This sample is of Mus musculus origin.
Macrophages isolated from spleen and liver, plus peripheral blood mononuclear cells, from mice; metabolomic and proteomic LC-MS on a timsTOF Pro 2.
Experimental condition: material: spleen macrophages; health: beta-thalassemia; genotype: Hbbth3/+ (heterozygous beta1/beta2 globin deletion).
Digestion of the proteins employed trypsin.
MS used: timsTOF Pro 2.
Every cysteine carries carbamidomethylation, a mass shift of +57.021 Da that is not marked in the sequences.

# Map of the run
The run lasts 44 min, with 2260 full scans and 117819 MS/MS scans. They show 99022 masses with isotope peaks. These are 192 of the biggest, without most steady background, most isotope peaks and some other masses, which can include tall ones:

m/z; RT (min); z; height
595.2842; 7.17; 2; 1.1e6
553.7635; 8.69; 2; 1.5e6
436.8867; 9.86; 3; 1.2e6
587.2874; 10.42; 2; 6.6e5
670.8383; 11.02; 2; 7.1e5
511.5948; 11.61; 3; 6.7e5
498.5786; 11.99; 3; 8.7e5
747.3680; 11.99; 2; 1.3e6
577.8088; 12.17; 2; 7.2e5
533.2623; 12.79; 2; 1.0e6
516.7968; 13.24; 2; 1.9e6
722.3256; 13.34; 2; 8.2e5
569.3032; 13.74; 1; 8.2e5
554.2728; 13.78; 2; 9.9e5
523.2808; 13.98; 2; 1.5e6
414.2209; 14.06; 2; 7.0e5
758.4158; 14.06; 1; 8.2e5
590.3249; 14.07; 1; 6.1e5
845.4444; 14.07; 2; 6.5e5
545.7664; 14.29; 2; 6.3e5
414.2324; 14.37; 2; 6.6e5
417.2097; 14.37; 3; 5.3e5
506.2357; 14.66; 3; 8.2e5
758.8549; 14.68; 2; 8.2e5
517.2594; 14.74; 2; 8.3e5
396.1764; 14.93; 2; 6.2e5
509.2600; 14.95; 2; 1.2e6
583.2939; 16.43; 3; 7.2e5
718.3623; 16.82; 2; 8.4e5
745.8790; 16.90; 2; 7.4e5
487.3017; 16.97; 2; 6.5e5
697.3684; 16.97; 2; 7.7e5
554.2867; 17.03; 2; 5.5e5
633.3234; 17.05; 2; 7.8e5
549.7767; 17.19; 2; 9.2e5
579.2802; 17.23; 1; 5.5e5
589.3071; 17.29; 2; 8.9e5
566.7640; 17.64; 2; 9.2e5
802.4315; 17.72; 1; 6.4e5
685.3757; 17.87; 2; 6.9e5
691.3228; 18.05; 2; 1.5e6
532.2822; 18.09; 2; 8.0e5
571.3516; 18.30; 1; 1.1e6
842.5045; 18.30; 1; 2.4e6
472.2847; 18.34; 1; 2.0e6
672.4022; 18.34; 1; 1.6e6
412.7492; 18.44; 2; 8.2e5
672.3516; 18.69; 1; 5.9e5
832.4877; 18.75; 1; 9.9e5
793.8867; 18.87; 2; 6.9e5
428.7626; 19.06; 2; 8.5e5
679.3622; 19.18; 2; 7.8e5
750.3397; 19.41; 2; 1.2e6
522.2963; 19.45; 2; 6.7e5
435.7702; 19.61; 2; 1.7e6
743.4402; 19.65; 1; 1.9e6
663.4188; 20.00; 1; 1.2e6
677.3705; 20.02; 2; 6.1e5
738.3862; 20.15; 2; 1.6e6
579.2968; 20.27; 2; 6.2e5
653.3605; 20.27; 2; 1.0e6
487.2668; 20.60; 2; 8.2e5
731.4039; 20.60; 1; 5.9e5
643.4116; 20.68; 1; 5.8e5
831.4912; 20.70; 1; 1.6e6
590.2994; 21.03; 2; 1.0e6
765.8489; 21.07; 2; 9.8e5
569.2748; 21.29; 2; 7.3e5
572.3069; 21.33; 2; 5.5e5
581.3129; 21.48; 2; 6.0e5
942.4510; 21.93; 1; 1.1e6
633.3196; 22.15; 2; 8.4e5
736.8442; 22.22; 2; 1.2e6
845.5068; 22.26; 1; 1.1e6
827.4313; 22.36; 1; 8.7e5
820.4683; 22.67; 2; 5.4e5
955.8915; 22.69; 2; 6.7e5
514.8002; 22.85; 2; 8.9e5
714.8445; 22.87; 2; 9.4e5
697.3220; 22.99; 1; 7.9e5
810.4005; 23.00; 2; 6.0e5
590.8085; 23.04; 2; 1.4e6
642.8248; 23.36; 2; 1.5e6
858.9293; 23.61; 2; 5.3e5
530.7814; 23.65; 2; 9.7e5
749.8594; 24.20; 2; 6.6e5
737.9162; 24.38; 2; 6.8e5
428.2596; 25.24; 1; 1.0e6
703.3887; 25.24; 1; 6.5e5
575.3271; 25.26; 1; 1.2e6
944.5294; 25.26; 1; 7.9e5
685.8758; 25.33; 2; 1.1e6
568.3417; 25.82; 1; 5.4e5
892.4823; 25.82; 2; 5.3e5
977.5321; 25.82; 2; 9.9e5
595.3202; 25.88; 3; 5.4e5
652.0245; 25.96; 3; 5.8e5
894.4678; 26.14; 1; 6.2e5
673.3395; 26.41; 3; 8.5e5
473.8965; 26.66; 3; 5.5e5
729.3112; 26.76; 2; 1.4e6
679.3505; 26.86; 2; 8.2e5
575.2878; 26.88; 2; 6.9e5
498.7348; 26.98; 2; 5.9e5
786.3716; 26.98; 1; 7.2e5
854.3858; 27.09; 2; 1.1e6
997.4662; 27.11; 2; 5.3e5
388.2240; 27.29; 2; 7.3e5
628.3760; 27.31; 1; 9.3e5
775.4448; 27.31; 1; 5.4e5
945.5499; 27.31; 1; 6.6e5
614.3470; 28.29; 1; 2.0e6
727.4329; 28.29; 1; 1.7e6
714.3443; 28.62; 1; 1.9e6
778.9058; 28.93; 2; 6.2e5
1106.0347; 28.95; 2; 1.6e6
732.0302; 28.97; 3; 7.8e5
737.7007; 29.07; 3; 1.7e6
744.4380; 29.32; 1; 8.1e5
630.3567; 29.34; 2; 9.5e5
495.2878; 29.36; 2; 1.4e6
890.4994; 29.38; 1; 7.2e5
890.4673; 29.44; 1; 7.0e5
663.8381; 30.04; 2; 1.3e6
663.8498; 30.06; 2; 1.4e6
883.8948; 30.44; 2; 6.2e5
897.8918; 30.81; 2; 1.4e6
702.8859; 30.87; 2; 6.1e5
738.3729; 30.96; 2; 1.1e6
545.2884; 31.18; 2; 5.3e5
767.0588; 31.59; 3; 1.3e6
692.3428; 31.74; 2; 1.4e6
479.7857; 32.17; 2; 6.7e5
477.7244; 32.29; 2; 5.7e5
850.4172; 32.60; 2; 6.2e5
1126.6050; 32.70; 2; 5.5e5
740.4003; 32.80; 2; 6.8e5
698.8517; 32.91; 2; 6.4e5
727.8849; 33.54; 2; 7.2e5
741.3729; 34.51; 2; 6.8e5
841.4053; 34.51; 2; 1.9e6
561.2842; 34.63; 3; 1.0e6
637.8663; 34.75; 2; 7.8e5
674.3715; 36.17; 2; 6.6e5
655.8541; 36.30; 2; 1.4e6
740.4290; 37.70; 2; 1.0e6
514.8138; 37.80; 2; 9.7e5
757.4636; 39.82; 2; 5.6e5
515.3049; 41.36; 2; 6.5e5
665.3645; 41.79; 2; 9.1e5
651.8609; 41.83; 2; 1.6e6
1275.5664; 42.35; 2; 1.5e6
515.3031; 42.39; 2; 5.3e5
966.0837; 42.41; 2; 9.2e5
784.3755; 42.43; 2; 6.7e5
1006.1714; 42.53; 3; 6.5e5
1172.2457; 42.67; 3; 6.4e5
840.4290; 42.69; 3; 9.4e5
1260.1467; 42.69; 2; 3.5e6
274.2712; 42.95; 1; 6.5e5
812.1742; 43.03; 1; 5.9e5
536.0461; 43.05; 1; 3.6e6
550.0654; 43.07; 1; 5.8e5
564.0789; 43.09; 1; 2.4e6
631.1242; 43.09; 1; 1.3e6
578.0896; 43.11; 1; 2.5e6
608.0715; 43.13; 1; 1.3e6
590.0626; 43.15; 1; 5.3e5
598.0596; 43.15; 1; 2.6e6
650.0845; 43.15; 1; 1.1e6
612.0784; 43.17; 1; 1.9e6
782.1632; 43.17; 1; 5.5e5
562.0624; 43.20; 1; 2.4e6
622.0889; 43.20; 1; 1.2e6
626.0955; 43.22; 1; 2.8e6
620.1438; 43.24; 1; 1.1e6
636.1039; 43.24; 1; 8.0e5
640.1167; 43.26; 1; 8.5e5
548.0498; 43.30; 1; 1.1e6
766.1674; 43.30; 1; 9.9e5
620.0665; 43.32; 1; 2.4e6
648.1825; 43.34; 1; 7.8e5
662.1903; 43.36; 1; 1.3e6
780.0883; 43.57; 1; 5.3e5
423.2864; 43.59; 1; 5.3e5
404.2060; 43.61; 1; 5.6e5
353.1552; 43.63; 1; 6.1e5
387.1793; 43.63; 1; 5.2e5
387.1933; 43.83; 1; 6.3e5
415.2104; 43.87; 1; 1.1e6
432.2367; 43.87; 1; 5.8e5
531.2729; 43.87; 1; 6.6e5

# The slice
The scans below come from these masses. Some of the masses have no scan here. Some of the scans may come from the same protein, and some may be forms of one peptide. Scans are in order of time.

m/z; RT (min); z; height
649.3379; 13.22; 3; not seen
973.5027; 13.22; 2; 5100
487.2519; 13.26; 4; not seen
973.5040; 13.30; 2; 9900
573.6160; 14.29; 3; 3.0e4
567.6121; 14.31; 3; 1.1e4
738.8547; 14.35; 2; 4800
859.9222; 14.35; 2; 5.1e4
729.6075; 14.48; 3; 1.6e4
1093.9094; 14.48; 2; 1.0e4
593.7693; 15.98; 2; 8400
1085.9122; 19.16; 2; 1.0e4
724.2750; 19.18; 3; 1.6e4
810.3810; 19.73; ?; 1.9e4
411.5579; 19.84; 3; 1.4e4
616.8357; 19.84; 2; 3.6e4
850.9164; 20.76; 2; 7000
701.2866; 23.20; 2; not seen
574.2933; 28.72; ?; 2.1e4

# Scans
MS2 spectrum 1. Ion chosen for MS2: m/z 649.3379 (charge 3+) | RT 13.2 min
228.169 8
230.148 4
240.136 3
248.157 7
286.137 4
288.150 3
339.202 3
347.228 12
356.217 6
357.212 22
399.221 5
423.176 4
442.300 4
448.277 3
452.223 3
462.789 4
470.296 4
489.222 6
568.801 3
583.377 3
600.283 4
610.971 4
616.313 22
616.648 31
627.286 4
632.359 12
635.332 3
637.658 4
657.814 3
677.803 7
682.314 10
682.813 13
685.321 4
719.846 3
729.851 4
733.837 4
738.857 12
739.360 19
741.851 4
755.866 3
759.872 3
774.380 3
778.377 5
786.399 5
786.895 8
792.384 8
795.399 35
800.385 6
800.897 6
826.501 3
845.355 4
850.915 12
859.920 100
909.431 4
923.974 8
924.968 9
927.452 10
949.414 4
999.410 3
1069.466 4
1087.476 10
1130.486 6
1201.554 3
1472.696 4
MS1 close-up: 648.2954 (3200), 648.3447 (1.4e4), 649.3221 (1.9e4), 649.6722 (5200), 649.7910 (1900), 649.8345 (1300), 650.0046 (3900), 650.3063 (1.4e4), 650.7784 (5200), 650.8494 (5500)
Rank 1: VKELLANRDDCPSTVTK (0.99)
From: Resistin-like gamma (Retnlg, Q8K426)
Peak annotations: {"228.169": "b2", "230.148": "y2-H2O", "248.157": "y2", "286.137": "internal PST", "339.202": "b3-H2O", "347.228": "y3", "356.217": "internal ELL", "357.212": "b3", "442.300": "a4", "448.277": "y4", "462.789": "b8++", "470.296": "b4", "568.801": "b10-H2O++", "583.377": "b5", "616.313": "y16+++", "616.648": "y16+++ M+1", "632.359": "y6", "657.814": "b11++", "682.314": "y12++", "682.813": "y12++ M+1", "729.851": "y13-H2O++", "738.857": "y13++", "739.360": "y13++ M+1", "774.380": "y7-H2O", "786.399": "y14-H2O++", "786.895": "y14-NH3++", "792.384": "y7", "795.399": "y14++", "800.385": "b14++", "850.915": "y15-H2O++", "859.920": "y15++", "923.974": "y16++"}

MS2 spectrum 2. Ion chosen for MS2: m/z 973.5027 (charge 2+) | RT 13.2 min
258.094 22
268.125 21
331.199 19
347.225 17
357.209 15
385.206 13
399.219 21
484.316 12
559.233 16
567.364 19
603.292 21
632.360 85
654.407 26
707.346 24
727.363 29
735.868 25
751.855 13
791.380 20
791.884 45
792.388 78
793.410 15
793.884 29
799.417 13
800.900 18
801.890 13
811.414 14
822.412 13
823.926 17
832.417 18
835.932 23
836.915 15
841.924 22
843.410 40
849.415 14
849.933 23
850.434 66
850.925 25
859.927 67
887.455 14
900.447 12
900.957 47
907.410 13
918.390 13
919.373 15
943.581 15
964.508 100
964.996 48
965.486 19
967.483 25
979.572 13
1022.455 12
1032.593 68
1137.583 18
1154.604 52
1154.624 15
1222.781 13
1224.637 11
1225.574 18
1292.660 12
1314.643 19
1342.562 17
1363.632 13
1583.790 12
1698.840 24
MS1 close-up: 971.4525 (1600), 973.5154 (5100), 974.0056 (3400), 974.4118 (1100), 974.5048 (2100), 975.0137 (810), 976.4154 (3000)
The same neutral mass as scan 1, at another charge and at about the same time. The peaks in common include scan 1's b3, y3, y6, y7 and y15++.
Rank 1: VKELLANRDDCPSTVTK (0.99)
From: Resistin-like gamma (Retnlg, Q8K426)
Peak annotations: {"347.225": "y3", "357.209": "b3", "385.206": "internal PSTV", "632.360": "y6", "654.407": "b6", "791.380": "b14-H2O++", "791.884": "b14-NH3++", "792.388": "y7", "849.933": "b15++", "850.925": "y15-H2O++", "859.927": "y15++", "900.447": "b16++", "907.410": "y8", "964.508": "precursor-H2O++", "964.996": "precursor-NH3++", "1022.455": "y9", "1137.583": "b10-NH3", "1154.624": "b10", "1314.643": "b11", "1363.632": "y12", "1698.840": "b15"}

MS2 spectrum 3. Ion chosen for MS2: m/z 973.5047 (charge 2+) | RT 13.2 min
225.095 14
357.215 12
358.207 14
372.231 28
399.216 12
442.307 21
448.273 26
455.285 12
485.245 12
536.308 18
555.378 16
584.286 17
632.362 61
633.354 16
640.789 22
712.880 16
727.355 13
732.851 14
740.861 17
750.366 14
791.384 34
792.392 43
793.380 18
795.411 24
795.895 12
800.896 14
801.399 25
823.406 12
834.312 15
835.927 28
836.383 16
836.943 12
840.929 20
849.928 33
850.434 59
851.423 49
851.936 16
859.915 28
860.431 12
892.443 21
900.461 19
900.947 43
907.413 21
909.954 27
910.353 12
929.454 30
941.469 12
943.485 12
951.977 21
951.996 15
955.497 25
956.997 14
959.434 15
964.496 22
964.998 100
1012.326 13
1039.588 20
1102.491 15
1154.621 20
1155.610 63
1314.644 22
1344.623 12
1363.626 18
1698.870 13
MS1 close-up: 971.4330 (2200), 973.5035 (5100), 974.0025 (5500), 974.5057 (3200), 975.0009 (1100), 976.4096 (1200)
Same neutral mass as scan 1, at another charge and at about the same time. Shared peaks include that scan's b3, y4, y6, y7, y14++ and y15++.
Rank 1: VKELLANRDDCPSTVTK (0.98)
From: Resistin-like gamma (Retnlg, Q8K426)
Peak annotations: {"357.215": "b3", "448.273": "y4", "632.362": "y6", "740.861": "b13-H2O++", "791.384": "b14-H2O++", "792.392": "y7", "795.411": "y14++", "840.929": "b15-H2O++", "849.928": "b15++", "850.434": "b15++ M+1", "851.423": "y15-NH3++", "859.915": "y15++", "900.461": "b16++", "907.413": "y8", "964.496": "precursor-H2O++", "964.998": "precursor-NH3++", "1039.588": "b9", "1154.621": "b10", "1314.644": "b11", "1363.626": "y12", "1698.870": "b15"}

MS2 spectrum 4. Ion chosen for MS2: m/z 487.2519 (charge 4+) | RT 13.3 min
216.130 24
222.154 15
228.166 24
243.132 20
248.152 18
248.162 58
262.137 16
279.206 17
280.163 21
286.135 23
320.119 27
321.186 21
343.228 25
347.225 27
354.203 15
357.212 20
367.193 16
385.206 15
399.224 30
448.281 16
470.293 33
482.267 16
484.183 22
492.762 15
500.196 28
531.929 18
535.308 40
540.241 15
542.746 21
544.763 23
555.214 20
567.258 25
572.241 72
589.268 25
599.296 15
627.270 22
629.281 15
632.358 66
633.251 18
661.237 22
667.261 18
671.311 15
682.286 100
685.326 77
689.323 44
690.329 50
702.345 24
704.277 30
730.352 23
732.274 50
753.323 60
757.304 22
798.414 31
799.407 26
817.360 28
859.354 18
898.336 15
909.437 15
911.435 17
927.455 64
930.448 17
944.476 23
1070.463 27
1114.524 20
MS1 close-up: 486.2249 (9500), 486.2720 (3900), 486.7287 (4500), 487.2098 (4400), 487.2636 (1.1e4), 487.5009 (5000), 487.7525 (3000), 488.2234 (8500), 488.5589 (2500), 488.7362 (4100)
Same neutral mass as scan 2, at another charge and at about the same time. Recurring here: scan 2's b3, y3 and y6.
Rank 1: VKELLANRDDCPSTVTK (0.90)
From: Resistin-like gamma (Retnlg, Q8K426)
Peak annotations: {"216.130": "y4-NH3++", "248.162": "y2", "347.225": "y3", "357.212": "b3", "448.281": "y4", "470.293": "b4", "535.308": "y5", "632.358": "y6", "730.352": "y13-NH3++"}

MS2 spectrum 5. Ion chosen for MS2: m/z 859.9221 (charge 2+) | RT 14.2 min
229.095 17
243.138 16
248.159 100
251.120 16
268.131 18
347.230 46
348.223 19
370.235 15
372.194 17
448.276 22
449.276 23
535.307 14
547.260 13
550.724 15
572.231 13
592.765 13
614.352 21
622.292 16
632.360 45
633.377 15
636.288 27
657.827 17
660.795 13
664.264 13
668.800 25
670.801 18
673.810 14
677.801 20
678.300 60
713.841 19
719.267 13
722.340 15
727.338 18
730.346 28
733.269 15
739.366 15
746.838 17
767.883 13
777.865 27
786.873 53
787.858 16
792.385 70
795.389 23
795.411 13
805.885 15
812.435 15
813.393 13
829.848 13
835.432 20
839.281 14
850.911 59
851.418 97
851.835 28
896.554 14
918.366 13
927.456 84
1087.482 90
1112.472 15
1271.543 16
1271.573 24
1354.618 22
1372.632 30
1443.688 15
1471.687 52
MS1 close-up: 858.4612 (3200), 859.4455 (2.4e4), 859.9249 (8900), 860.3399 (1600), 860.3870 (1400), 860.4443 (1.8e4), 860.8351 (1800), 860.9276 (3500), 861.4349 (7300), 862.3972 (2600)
Relative to scan 4, this peptide measures about 227.15 Da lighter. Recurring here: that scan's y2, y3, y4, y5 and y6. Shifted by that mass: scan 4's b4 to 243.138 (b2 here).
Rank 1: ELLANRDDCPSTVTK (0.98)
From: Resistin-like gamma (Retnlg, Q8K426)
Peak annotations: {"243.138": "b2", "248.159": "y2", "347.230": "y3", "448.276": "y4", "535.307": "y5", "592.765": "b10++", "614.352": "y6-H2O", "632.360": "y6", "636.288": "b11++", "673.810": "y12-NH3++", "677.801": "b12-H2O++", "678.300": "b12-NH3++", "727.338": "b13-H2O++", "730.346": "y13-NH3++", "777.865": "b14-H2O++", "786.873": "b14++", "792.385": "y7", "795.389": "b7-NH3", "795.411": "y14++", "812.435": "b7", "850.911": "precursor-H2O++", "851.418": "precursor-NH3++", "927.456": "b8", "1087.482": "b9", "1271.573": "b11", "1354.618": "b12-H2O", "1372.632": "b12", "1443.688": "a13", "1471.687": "b13"}

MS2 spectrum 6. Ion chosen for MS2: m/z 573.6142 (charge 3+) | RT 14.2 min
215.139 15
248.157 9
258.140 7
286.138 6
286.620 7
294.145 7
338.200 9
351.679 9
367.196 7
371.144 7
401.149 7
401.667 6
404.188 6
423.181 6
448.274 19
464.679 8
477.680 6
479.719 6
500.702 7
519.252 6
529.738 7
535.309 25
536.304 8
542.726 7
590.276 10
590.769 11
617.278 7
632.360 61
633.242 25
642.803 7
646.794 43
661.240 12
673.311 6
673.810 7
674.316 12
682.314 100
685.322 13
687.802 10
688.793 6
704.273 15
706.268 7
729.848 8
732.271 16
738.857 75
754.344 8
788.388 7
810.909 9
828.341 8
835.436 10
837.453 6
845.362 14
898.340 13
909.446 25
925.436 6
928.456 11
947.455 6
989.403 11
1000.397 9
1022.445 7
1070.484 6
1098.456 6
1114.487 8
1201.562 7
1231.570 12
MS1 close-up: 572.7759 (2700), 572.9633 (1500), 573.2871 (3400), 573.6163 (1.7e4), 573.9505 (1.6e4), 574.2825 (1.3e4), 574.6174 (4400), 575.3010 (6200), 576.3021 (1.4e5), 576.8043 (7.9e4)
Same neutral mass as scan 5, at another charge and at about the same time. Recurring here: scan 5's y2, y4, y5 and y6.
Rank 1: ELLANRDDCPSTVTK (0.99)
From: Resistin-like gamma (Retnlg, Q8K426)
Peak annotations: {"215.139": "a2", "248.157": "y2", "286.138": "internal PST", "448.274": "y4", "535.309": "y5", "632.360": "y6", "646.794": "y11++", "673.311": "y12-H2O++", "673.810": "y12-NH3++", "674.316": "y12-NH3++ M+1", "682.314": "y12++", "729.848": "y13-H2O++", "738.857": "y13++", "909.446": "b8-H2O", "1022.445": "y9"}

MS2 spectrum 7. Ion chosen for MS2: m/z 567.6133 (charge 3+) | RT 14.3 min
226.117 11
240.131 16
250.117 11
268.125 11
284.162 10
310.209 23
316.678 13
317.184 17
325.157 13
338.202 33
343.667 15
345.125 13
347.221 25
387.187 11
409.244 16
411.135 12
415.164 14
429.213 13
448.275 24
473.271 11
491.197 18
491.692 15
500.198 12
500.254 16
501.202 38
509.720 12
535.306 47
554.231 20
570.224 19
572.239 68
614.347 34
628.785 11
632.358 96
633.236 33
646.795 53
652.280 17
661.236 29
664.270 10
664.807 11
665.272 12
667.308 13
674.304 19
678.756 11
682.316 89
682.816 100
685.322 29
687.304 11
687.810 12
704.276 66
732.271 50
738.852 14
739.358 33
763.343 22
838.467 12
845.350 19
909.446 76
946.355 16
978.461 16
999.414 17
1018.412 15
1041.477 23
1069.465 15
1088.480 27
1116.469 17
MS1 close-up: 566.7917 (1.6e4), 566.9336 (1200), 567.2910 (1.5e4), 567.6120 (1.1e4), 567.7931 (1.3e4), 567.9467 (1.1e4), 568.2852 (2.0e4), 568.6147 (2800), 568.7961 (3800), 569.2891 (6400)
Compared with scan 6, this peptide measures about 18.00 Da lighter. Shared peaks include that scan's y4, y5, y6, y11++, y12++ and y13++.
Rank 1: [Glu->pyro-Glu]-ELLANRDDCPSTVTK (0.75)
From: Resistin-like gamma (Retnlg, Q8K426), if the peptide is right
Peak annotations: {"310.209": "a3", "316.678": "y6++", "338.202": "b3", "347.221": "y3", "409.244": "b4", "448.275": "y4", "501.202": "internal NRDD", "535.306": "y5", "614.347": "y6-H2O", "632.358": "y6", "646.795": "y11++", "682.316": "y12++", "682.816": "y12++ M+1", "738.852": "y13++", "909.446": "b8", "1041.477": "a9", "1069.465": "b9"}

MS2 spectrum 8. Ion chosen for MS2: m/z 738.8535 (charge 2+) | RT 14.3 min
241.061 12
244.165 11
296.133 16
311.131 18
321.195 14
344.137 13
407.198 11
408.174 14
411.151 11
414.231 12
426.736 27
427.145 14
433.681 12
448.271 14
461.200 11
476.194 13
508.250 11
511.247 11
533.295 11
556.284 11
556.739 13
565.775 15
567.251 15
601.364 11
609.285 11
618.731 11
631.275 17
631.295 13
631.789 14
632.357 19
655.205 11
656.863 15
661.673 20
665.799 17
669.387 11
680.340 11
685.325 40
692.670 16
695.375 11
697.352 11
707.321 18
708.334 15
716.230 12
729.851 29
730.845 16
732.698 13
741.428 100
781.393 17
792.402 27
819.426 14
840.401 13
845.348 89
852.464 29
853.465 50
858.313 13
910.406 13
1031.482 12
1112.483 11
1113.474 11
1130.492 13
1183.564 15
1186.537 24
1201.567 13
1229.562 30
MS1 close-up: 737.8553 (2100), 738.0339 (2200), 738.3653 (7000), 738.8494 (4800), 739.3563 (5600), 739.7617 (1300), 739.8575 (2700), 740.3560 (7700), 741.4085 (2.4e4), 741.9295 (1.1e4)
Compared with scan 5, the neutral mass is about 242.14 Da lighter. The two peak together, so the shorter may have broken off the longer in the ion source. Recurring here: scan 5's y4, y6 and y7. Moved by the same mass, divided by the ion's charge: scan 5's b8 to 685.325 (b6 here), b9 to 845.348 (b7 here), b12 to 1130.492 (b10 here), b13 to 1229.562 (b11 here), b14++ to 665.799 (b12++ here).
Rank 1: LANRDDCPSTVTK (0.99)
From: Resistin-like gamma (Retnlg, Q8K426)
Peak annotations: {"448.271": "y4", "556.739": "b10-H2O++", "632.357": "y6", "665.799": "b12++", "685.325": "b6", "729.851": "precursor-H2O++", "792.402": "y7", "845.348": "b7", "1112.483": "b10-H2O", "1113.474": "b10-NH3", "1130.492": "b10", "1229.562": "b11"}

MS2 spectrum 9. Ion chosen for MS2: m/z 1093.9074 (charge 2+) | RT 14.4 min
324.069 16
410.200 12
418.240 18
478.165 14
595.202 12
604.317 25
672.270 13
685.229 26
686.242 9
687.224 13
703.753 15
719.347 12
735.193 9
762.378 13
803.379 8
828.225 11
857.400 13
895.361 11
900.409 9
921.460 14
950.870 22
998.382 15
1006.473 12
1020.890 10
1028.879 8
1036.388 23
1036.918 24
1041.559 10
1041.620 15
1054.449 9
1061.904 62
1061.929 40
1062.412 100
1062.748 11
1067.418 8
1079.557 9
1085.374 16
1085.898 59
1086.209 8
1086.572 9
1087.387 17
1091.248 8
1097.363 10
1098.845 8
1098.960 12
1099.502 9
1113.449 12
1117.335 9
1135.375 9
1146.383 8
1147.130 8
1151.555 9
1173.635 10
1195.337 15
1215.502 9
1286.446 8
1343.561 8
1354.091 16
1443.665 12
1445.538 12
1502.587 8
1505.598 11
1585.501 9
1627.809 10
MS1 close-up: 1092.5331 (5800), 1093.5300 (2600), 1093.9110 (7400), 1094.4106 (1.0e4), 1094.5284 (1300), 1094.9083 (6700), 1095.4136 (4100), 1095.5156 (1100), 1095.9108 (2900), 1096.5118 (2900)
Rank 1: DGNTCHCQCSTM[Oxidation]DWATAR (0.90)
From: Resistin-like gamma (Retnlg, Q8K426)
Peak annotations: {"418.240": "y4", "604.317": "y5", "685.229": "b6", "719.347": "y6", "828.225": "b7-NH3", "950.870": "y15++", "1036.388": "y17++", "1054.449": "y9", "1061.904": "precursor-CH4SO++", "1062.412": "precursor-CH4SO++ M+1", "1502.587": "y12"}

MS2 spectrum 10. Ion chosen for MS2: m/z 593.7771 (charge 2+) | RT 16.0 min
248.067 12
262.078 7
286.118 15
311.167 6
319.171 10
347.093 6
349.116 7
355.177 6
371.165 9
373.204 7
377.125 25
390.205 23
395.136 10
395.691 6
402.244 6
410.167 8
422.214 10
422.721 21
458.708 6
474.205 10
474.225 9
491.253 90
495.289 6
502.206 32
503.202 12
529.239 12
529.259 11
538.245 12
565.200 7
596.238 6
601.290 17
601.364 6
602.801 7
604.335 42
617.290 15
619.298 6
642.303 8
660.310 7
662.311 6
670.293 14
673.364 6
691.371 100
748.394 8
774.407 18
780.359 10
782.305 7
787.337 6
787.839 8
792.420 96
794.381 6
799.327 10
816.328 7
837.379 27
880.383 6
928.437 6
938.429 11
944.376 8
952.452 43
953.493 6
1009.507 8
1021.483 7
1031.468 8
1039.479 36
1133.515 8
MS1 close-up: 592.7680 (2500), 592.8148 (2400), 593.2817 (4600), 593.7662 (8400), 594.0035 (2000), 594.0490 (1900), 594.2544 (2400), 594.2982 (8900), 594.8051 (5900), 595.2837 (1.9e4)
Rank 1: FSCTSITASGR (0.99)
From: Resistin-like gamma (Retnlg, Q8K426)
Peak annotations: {"248.067": "internal SC", "319.171": "y3", "349.116": "internal SCT", "373.204": "internal SITA", "377.125": "b3-H2O", "390.205": "y4", "395.136": "b3", "474.225": "y5-NH3", "491.253": "y5", "565.200": "b5-H2O", "604.335": "y6", "673.364": "y7-H2O", "691.371": "y7", "774.407": "y8-H2O", "792.420": "y8", "952.452": "y9", "1021.483": "y10-H2O", "1039.479": "y10"}

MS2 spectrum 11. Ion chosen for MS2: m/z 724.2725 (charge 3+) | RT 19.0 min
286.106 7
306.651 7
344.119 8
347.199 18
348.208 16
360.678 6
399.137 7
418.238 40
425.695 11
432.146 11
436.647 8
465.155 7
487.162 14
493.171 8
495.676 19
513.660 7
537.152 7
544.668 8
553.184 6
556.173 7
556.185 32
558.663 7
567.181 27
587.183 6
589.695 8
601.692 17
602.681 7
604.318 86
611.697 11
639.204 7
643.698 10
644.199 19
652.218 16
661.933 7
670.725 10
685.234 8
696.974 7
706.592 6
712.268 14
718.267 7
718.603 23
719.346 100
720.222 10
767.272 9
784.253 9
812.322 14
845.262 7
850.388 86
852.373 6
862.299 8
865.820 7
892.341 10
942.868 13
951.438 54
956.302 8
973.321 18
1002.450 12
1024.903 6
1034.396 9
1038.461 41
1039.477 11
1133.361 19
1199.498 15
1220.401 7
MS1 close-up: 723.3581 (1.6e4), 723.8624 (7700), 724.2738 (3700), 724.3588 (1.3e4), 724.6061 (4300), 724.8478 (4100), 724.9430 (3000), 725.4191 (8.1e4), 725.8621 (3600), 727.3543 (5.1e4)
Compared with scan 9, this peptide measures about 16.00 Da lighter. The peaks in common include scan 9's b6, y4, y5 and y6. Moved by the same mass, divided by the ion's charge: that scan's y9 to 1038.461, y15++ to 942.868.
Rank 1: DGNTCHCQCSTMDWATAR (0.99)
From: Resistin-like gamma (Retnlg, Q8K426)
Peak annotations: {"347.199": "y3", "418.238": "y4", "425.695": "y7++", "487.162": "b8++", "558.663": "b9-NH3++", "567.181": "b9++", "601.692": "b10-H2O++", "604.318": "y5", "652.218": "b11-H2O++", "685.234": "b6", "718.267": "precursor-H2O+++", "718.603": "precursor-NH3+++", "719.346": "y6", "784.253": "b13++", "812.322": "y13++", "845.262": "b7", "850.388": "y7", "892.341": "y14++", "942.868": "y15++", "951.438": "y8", "956.302": "b8-NH3", "973.321": "b8", "1038.461": "y9", "1133.361": "b9", "1220.401": "b10"}

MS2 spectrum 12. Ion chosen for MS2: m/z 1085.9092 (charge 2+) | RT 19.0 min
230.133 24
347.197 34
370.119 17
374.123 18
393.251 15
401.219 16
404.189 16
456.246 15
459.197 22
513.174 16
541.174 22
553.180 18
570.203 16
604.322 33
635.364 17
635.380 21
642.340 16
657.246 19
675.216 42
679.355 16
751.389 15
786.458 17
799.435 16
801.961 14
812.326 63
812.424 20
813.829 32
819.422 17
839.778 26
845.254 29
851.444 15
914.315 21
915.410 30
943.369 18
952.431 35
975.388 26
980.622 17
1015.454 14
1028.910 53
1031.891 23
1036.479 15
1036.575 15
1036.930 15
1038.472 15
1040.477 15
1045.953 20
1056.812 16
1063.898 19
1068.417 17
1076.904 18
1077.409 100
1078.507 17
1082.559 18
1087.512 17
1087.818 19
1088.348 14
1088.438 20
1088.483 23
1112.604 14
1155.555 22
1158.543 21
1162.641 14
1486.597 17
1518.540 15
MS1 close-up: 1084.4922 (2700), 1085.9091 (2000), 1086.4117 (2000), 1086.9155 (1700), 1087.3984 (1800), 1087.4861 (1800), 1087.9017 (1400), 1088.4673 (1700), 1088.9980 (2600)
Same neutral mass as scan 11, at another charge and at about the same time. The peaks in common include that scan's b7, y3, y5, y9 and y13++.
Rank 1: DGNTCHCQCSTMDWATAR (0.90)
From: Resistin-like gamma (Retnlg, Q8K426)
Peak annotations: {"347.197": "y3", "401.219": "y4-NH3", "604.322": "y5", "812.326": "y13++", "845.254": "b7", "1038.472": "y9", "1076.904": "precursor-H2O++", "1077.409": "precursor-NH3++", "1486.597": "y12"}

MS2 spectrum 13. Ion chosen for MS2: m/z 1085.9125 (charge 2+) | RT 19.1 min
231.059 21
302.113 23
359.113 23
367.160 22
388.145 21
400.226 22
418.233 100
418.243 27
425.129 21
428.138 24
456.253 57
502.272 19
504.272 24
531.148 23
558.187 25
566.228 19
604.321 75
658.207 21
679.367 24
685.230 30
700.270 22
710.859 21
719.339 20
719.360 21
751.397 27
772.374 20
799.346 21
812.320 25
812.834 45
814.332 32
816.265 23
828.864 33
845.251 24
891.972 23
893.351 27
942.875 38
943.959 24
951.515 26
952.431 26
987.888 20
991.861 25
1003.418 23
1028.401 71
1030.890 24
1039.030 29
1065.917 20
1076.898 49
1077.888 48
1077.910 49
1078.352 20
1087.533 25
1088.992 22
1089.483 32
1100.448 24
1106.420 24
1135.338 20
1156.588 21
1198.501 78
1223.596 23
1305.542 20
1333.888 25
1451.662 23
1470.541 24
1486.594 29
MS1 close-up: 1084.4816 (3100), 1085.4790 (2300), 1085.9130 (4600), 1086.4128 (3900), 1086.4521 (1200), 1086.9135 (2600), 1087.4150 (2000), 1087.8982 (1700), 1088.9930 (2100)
The same precursor as scan 12 and at about the same time. Shared peaks include that scan's b7, y5, y12 and y13++.
Rank 1: DGNTCHCQCSTMDWATAR (0.99)
From: Resistin-like gamma (Retnlg, Q8K426)
Peak annotations: {"388.145": "b4", "400.226": "y4-H2O", "418.243": "y4", "531.148": "b5-NH3", "558.187": "b9-H2O++", "604.321": "y5", "685.230": "b6", "719.339": "y6", "812.320": "y13++", "845.251": "b7", "942.875": "y15++", "1028.401": "y17++", "1076.898": "precursor-H2O++", "1198.501": "y10", "1486.594": "y12"}

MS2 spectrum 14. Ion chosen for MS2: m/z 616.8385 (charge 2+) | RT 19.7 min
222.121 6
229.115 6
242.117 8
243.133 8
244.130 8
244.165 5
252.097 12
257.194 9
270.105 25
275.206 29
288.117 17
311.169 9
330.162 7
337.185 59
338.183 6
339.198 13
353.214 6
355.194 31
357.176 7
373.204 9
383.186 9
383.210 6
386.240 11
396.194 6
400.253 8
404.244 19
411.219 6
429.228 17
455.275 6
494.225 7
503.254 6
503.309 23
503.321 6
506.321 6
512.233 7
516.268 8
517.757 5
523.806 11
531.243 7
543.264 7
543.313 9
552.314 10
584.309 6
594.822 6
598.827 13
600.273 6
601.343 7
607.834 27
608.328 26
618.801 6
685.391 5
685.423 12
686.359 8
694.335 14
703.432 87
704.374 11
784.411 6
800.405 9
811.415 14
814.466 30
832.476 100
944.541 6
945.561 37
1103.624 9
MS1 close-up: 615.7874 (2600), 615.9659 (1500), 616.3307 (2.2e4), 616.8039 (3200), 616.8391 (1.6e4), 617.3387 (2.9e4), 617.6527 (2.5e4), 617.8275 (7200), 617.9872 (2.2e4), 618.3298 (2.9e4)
Rank 1: EGTLESIVEKK (0.99)
From: Resistin-like gamma (Retnlg, Q8K426)
Peak annotations: {"229.115": "internal VE", "243.133": "internal LE", "257.194": "y2-H2O", "270.105": "b3-H2O", "275.206": "y2", "288.117": "b3", "330.162": "internal LES", "383.186": "b4-H2O", "386.240": "y3-H2O", "404.244": "y3", "503.321": "y4", "512.233": "b5-H2O", "523.806": "y9++", "543.313": "y10-H2O++", "552.314": "y10++", "607.834": "precursor-H2O++", "608.328": "precursor-NH3++", "685.423": "y6-H2O", "703.432": "y6", "811.415": "b8-H2O", "814.466": "y7-H2O", "832.476": "y7", "945.561": "y8", "1103.624": "y10"}

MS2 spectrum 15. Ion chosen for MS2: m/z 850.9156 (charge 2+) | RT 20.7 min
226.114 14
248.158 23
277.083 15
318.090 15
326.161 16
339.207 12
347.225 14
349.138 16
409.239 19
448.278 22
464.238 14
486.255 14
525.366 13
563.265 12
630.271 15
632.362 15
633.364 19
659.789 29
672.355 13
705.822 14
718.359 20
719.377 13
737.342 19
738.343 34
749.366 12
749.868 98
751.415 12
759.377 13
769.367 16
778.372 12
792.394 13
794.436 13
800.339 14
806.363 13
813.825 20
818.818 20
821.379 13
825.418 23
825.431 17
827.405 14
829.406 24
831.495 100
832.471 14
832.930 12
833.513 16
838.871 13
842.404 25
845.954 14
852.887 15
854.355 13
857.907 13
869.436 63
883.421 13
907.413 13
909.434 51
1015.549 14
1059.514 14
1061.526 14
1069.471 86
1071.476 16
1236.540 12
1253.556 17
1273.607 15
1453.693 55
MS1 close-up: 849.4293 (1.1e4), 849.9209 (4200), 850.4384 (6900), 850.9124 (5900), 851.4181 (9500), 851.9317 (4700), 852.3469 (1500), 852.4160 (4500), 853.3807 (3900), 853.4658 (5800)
Relative to scan 6, this peptide measures about 18.00 Da lighter. The peaks in common include that scan's y2, y4 and y6.
Rank 1: [Glu->pyro-Glu]-ELLANRDDCPSTVTK (0.55)
From: Resistin-like gamma (Retnlg, Q8K426), if the peptide is right
Peak annotations: {"248.158": "y2", "347.225": "y3", "409.239": "b4", "448.278": "y4", "486.255": "internal PSTVT", "632.362": "y6", "792.394": "y7", "842.404": "precursor-NH3++", "907.413": "y8", "909.434": "b8", "1069.471": "b9", "1236.540": "b11-NH3", "1253.556": "b11", "1453.693": "b13"}

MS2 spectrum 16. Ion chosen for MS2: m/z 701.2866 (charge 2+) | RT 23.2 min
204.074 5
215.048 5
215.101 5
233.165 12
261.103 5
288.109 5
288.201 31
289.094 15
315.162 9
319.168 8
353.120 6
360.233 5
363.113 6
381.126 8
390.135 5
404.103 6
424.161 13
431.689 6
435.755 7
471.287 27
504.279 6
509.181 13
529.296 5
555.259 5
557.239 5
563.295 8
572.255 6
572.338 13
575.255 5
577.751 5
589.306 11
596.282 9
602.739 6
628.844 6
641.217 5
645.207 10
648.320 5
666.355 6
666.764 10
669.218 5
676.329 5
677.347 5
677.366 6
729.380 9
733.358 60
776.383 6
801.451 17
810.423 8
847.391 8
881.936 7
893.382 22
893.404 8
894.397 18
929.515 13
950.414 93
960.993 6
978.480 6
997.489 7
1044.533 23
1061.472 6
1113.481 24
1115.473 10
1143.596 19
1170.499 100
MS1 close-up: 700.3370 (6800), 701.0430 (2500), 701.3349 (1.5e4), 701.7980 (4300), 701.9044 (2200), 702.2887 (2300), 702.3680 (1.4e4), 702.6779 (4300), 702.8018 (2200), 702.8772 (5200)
Rank 1: ACGYGCGSWDIR (0.99)
From: Resistin-like gamma (Retnlg, Q8K426) (or a close relative)
Peak annotations: {"261.103": "a3", "288.201": "y2", "289.094": "b3", "509.181": "b5", "557.239": "y9++", "589.306": "y4", "641.217": "a6", "669.218": "b6", "676.329": "y5", "733.358": "y6", "893.404": "y7", "950.414": "y8", "1113.481": "y9", "1170.499": "y10"}

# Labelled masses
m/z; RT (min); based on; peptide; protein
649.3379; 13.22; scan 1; VKELLANRDDCPSTVTK; Retnlg
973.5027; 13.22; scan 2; VKELLANRDDCPSTVTK; Retnlg
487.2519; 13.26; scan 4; VKELLANRDDCPSTVTK; Retnlg
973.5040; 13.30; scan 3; VKELLANRDDCPSTVTK; Retnlg
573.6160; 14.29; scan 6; ELLANRDDCPSTVTK; Retnlg
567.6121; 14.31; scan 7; [Glu->pyro-Glu]-ELLANRDDCPSTVTK (uncertain); Retnlg, if the peptide is right
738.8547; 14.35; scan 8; LANRDDCPSTVTK; Retnlg
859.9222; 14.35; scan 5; ELLANRDDCPSTVTK; Retnlg
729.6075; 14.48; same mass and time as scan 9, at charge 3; DGNTCHCQCSTM[Oxidation]DWATAR; Retnlg
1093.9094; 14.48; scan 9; DGNTCHCQCSTM[Oxidation]DWATAR; Retnlg
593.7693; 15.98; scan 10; FSCTSITASGR; Retnlg
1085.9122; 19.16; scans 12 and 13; DGNTCHCQCSTMDWATAR; Retnlg
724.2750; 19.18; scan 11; DGNTCHCQCSTMDWATAR; Retnlg
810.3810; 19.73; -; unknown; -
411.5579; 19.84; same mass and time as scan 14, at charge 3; EGTLESIVEKK; Retnlg
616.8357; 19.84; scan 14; EGTLESIVEKK; Retnlg
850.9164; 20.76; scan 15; [Glu->pyro-Glu]-ELLANRDDCPSTVTK (uncertain); Retnlg, if the peptide is right
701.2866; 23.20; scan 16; ACGYGCGSWDIR; Retnlg (or a close relative)
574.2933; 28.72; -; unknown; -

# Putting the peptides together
- Scans 1, 2, 3, 4, 5, 6, 8, 9, 10, 11, 12, 13, 14 and 16: 7 peptides of Resistin-like gamma (Retnlg, Q8K426). These scans cover residues 30-57, 59-69 and 83-112 of its 117 residues. 1 of the peptides could also come from a close relative. Scans 7 and 15 may belong here too.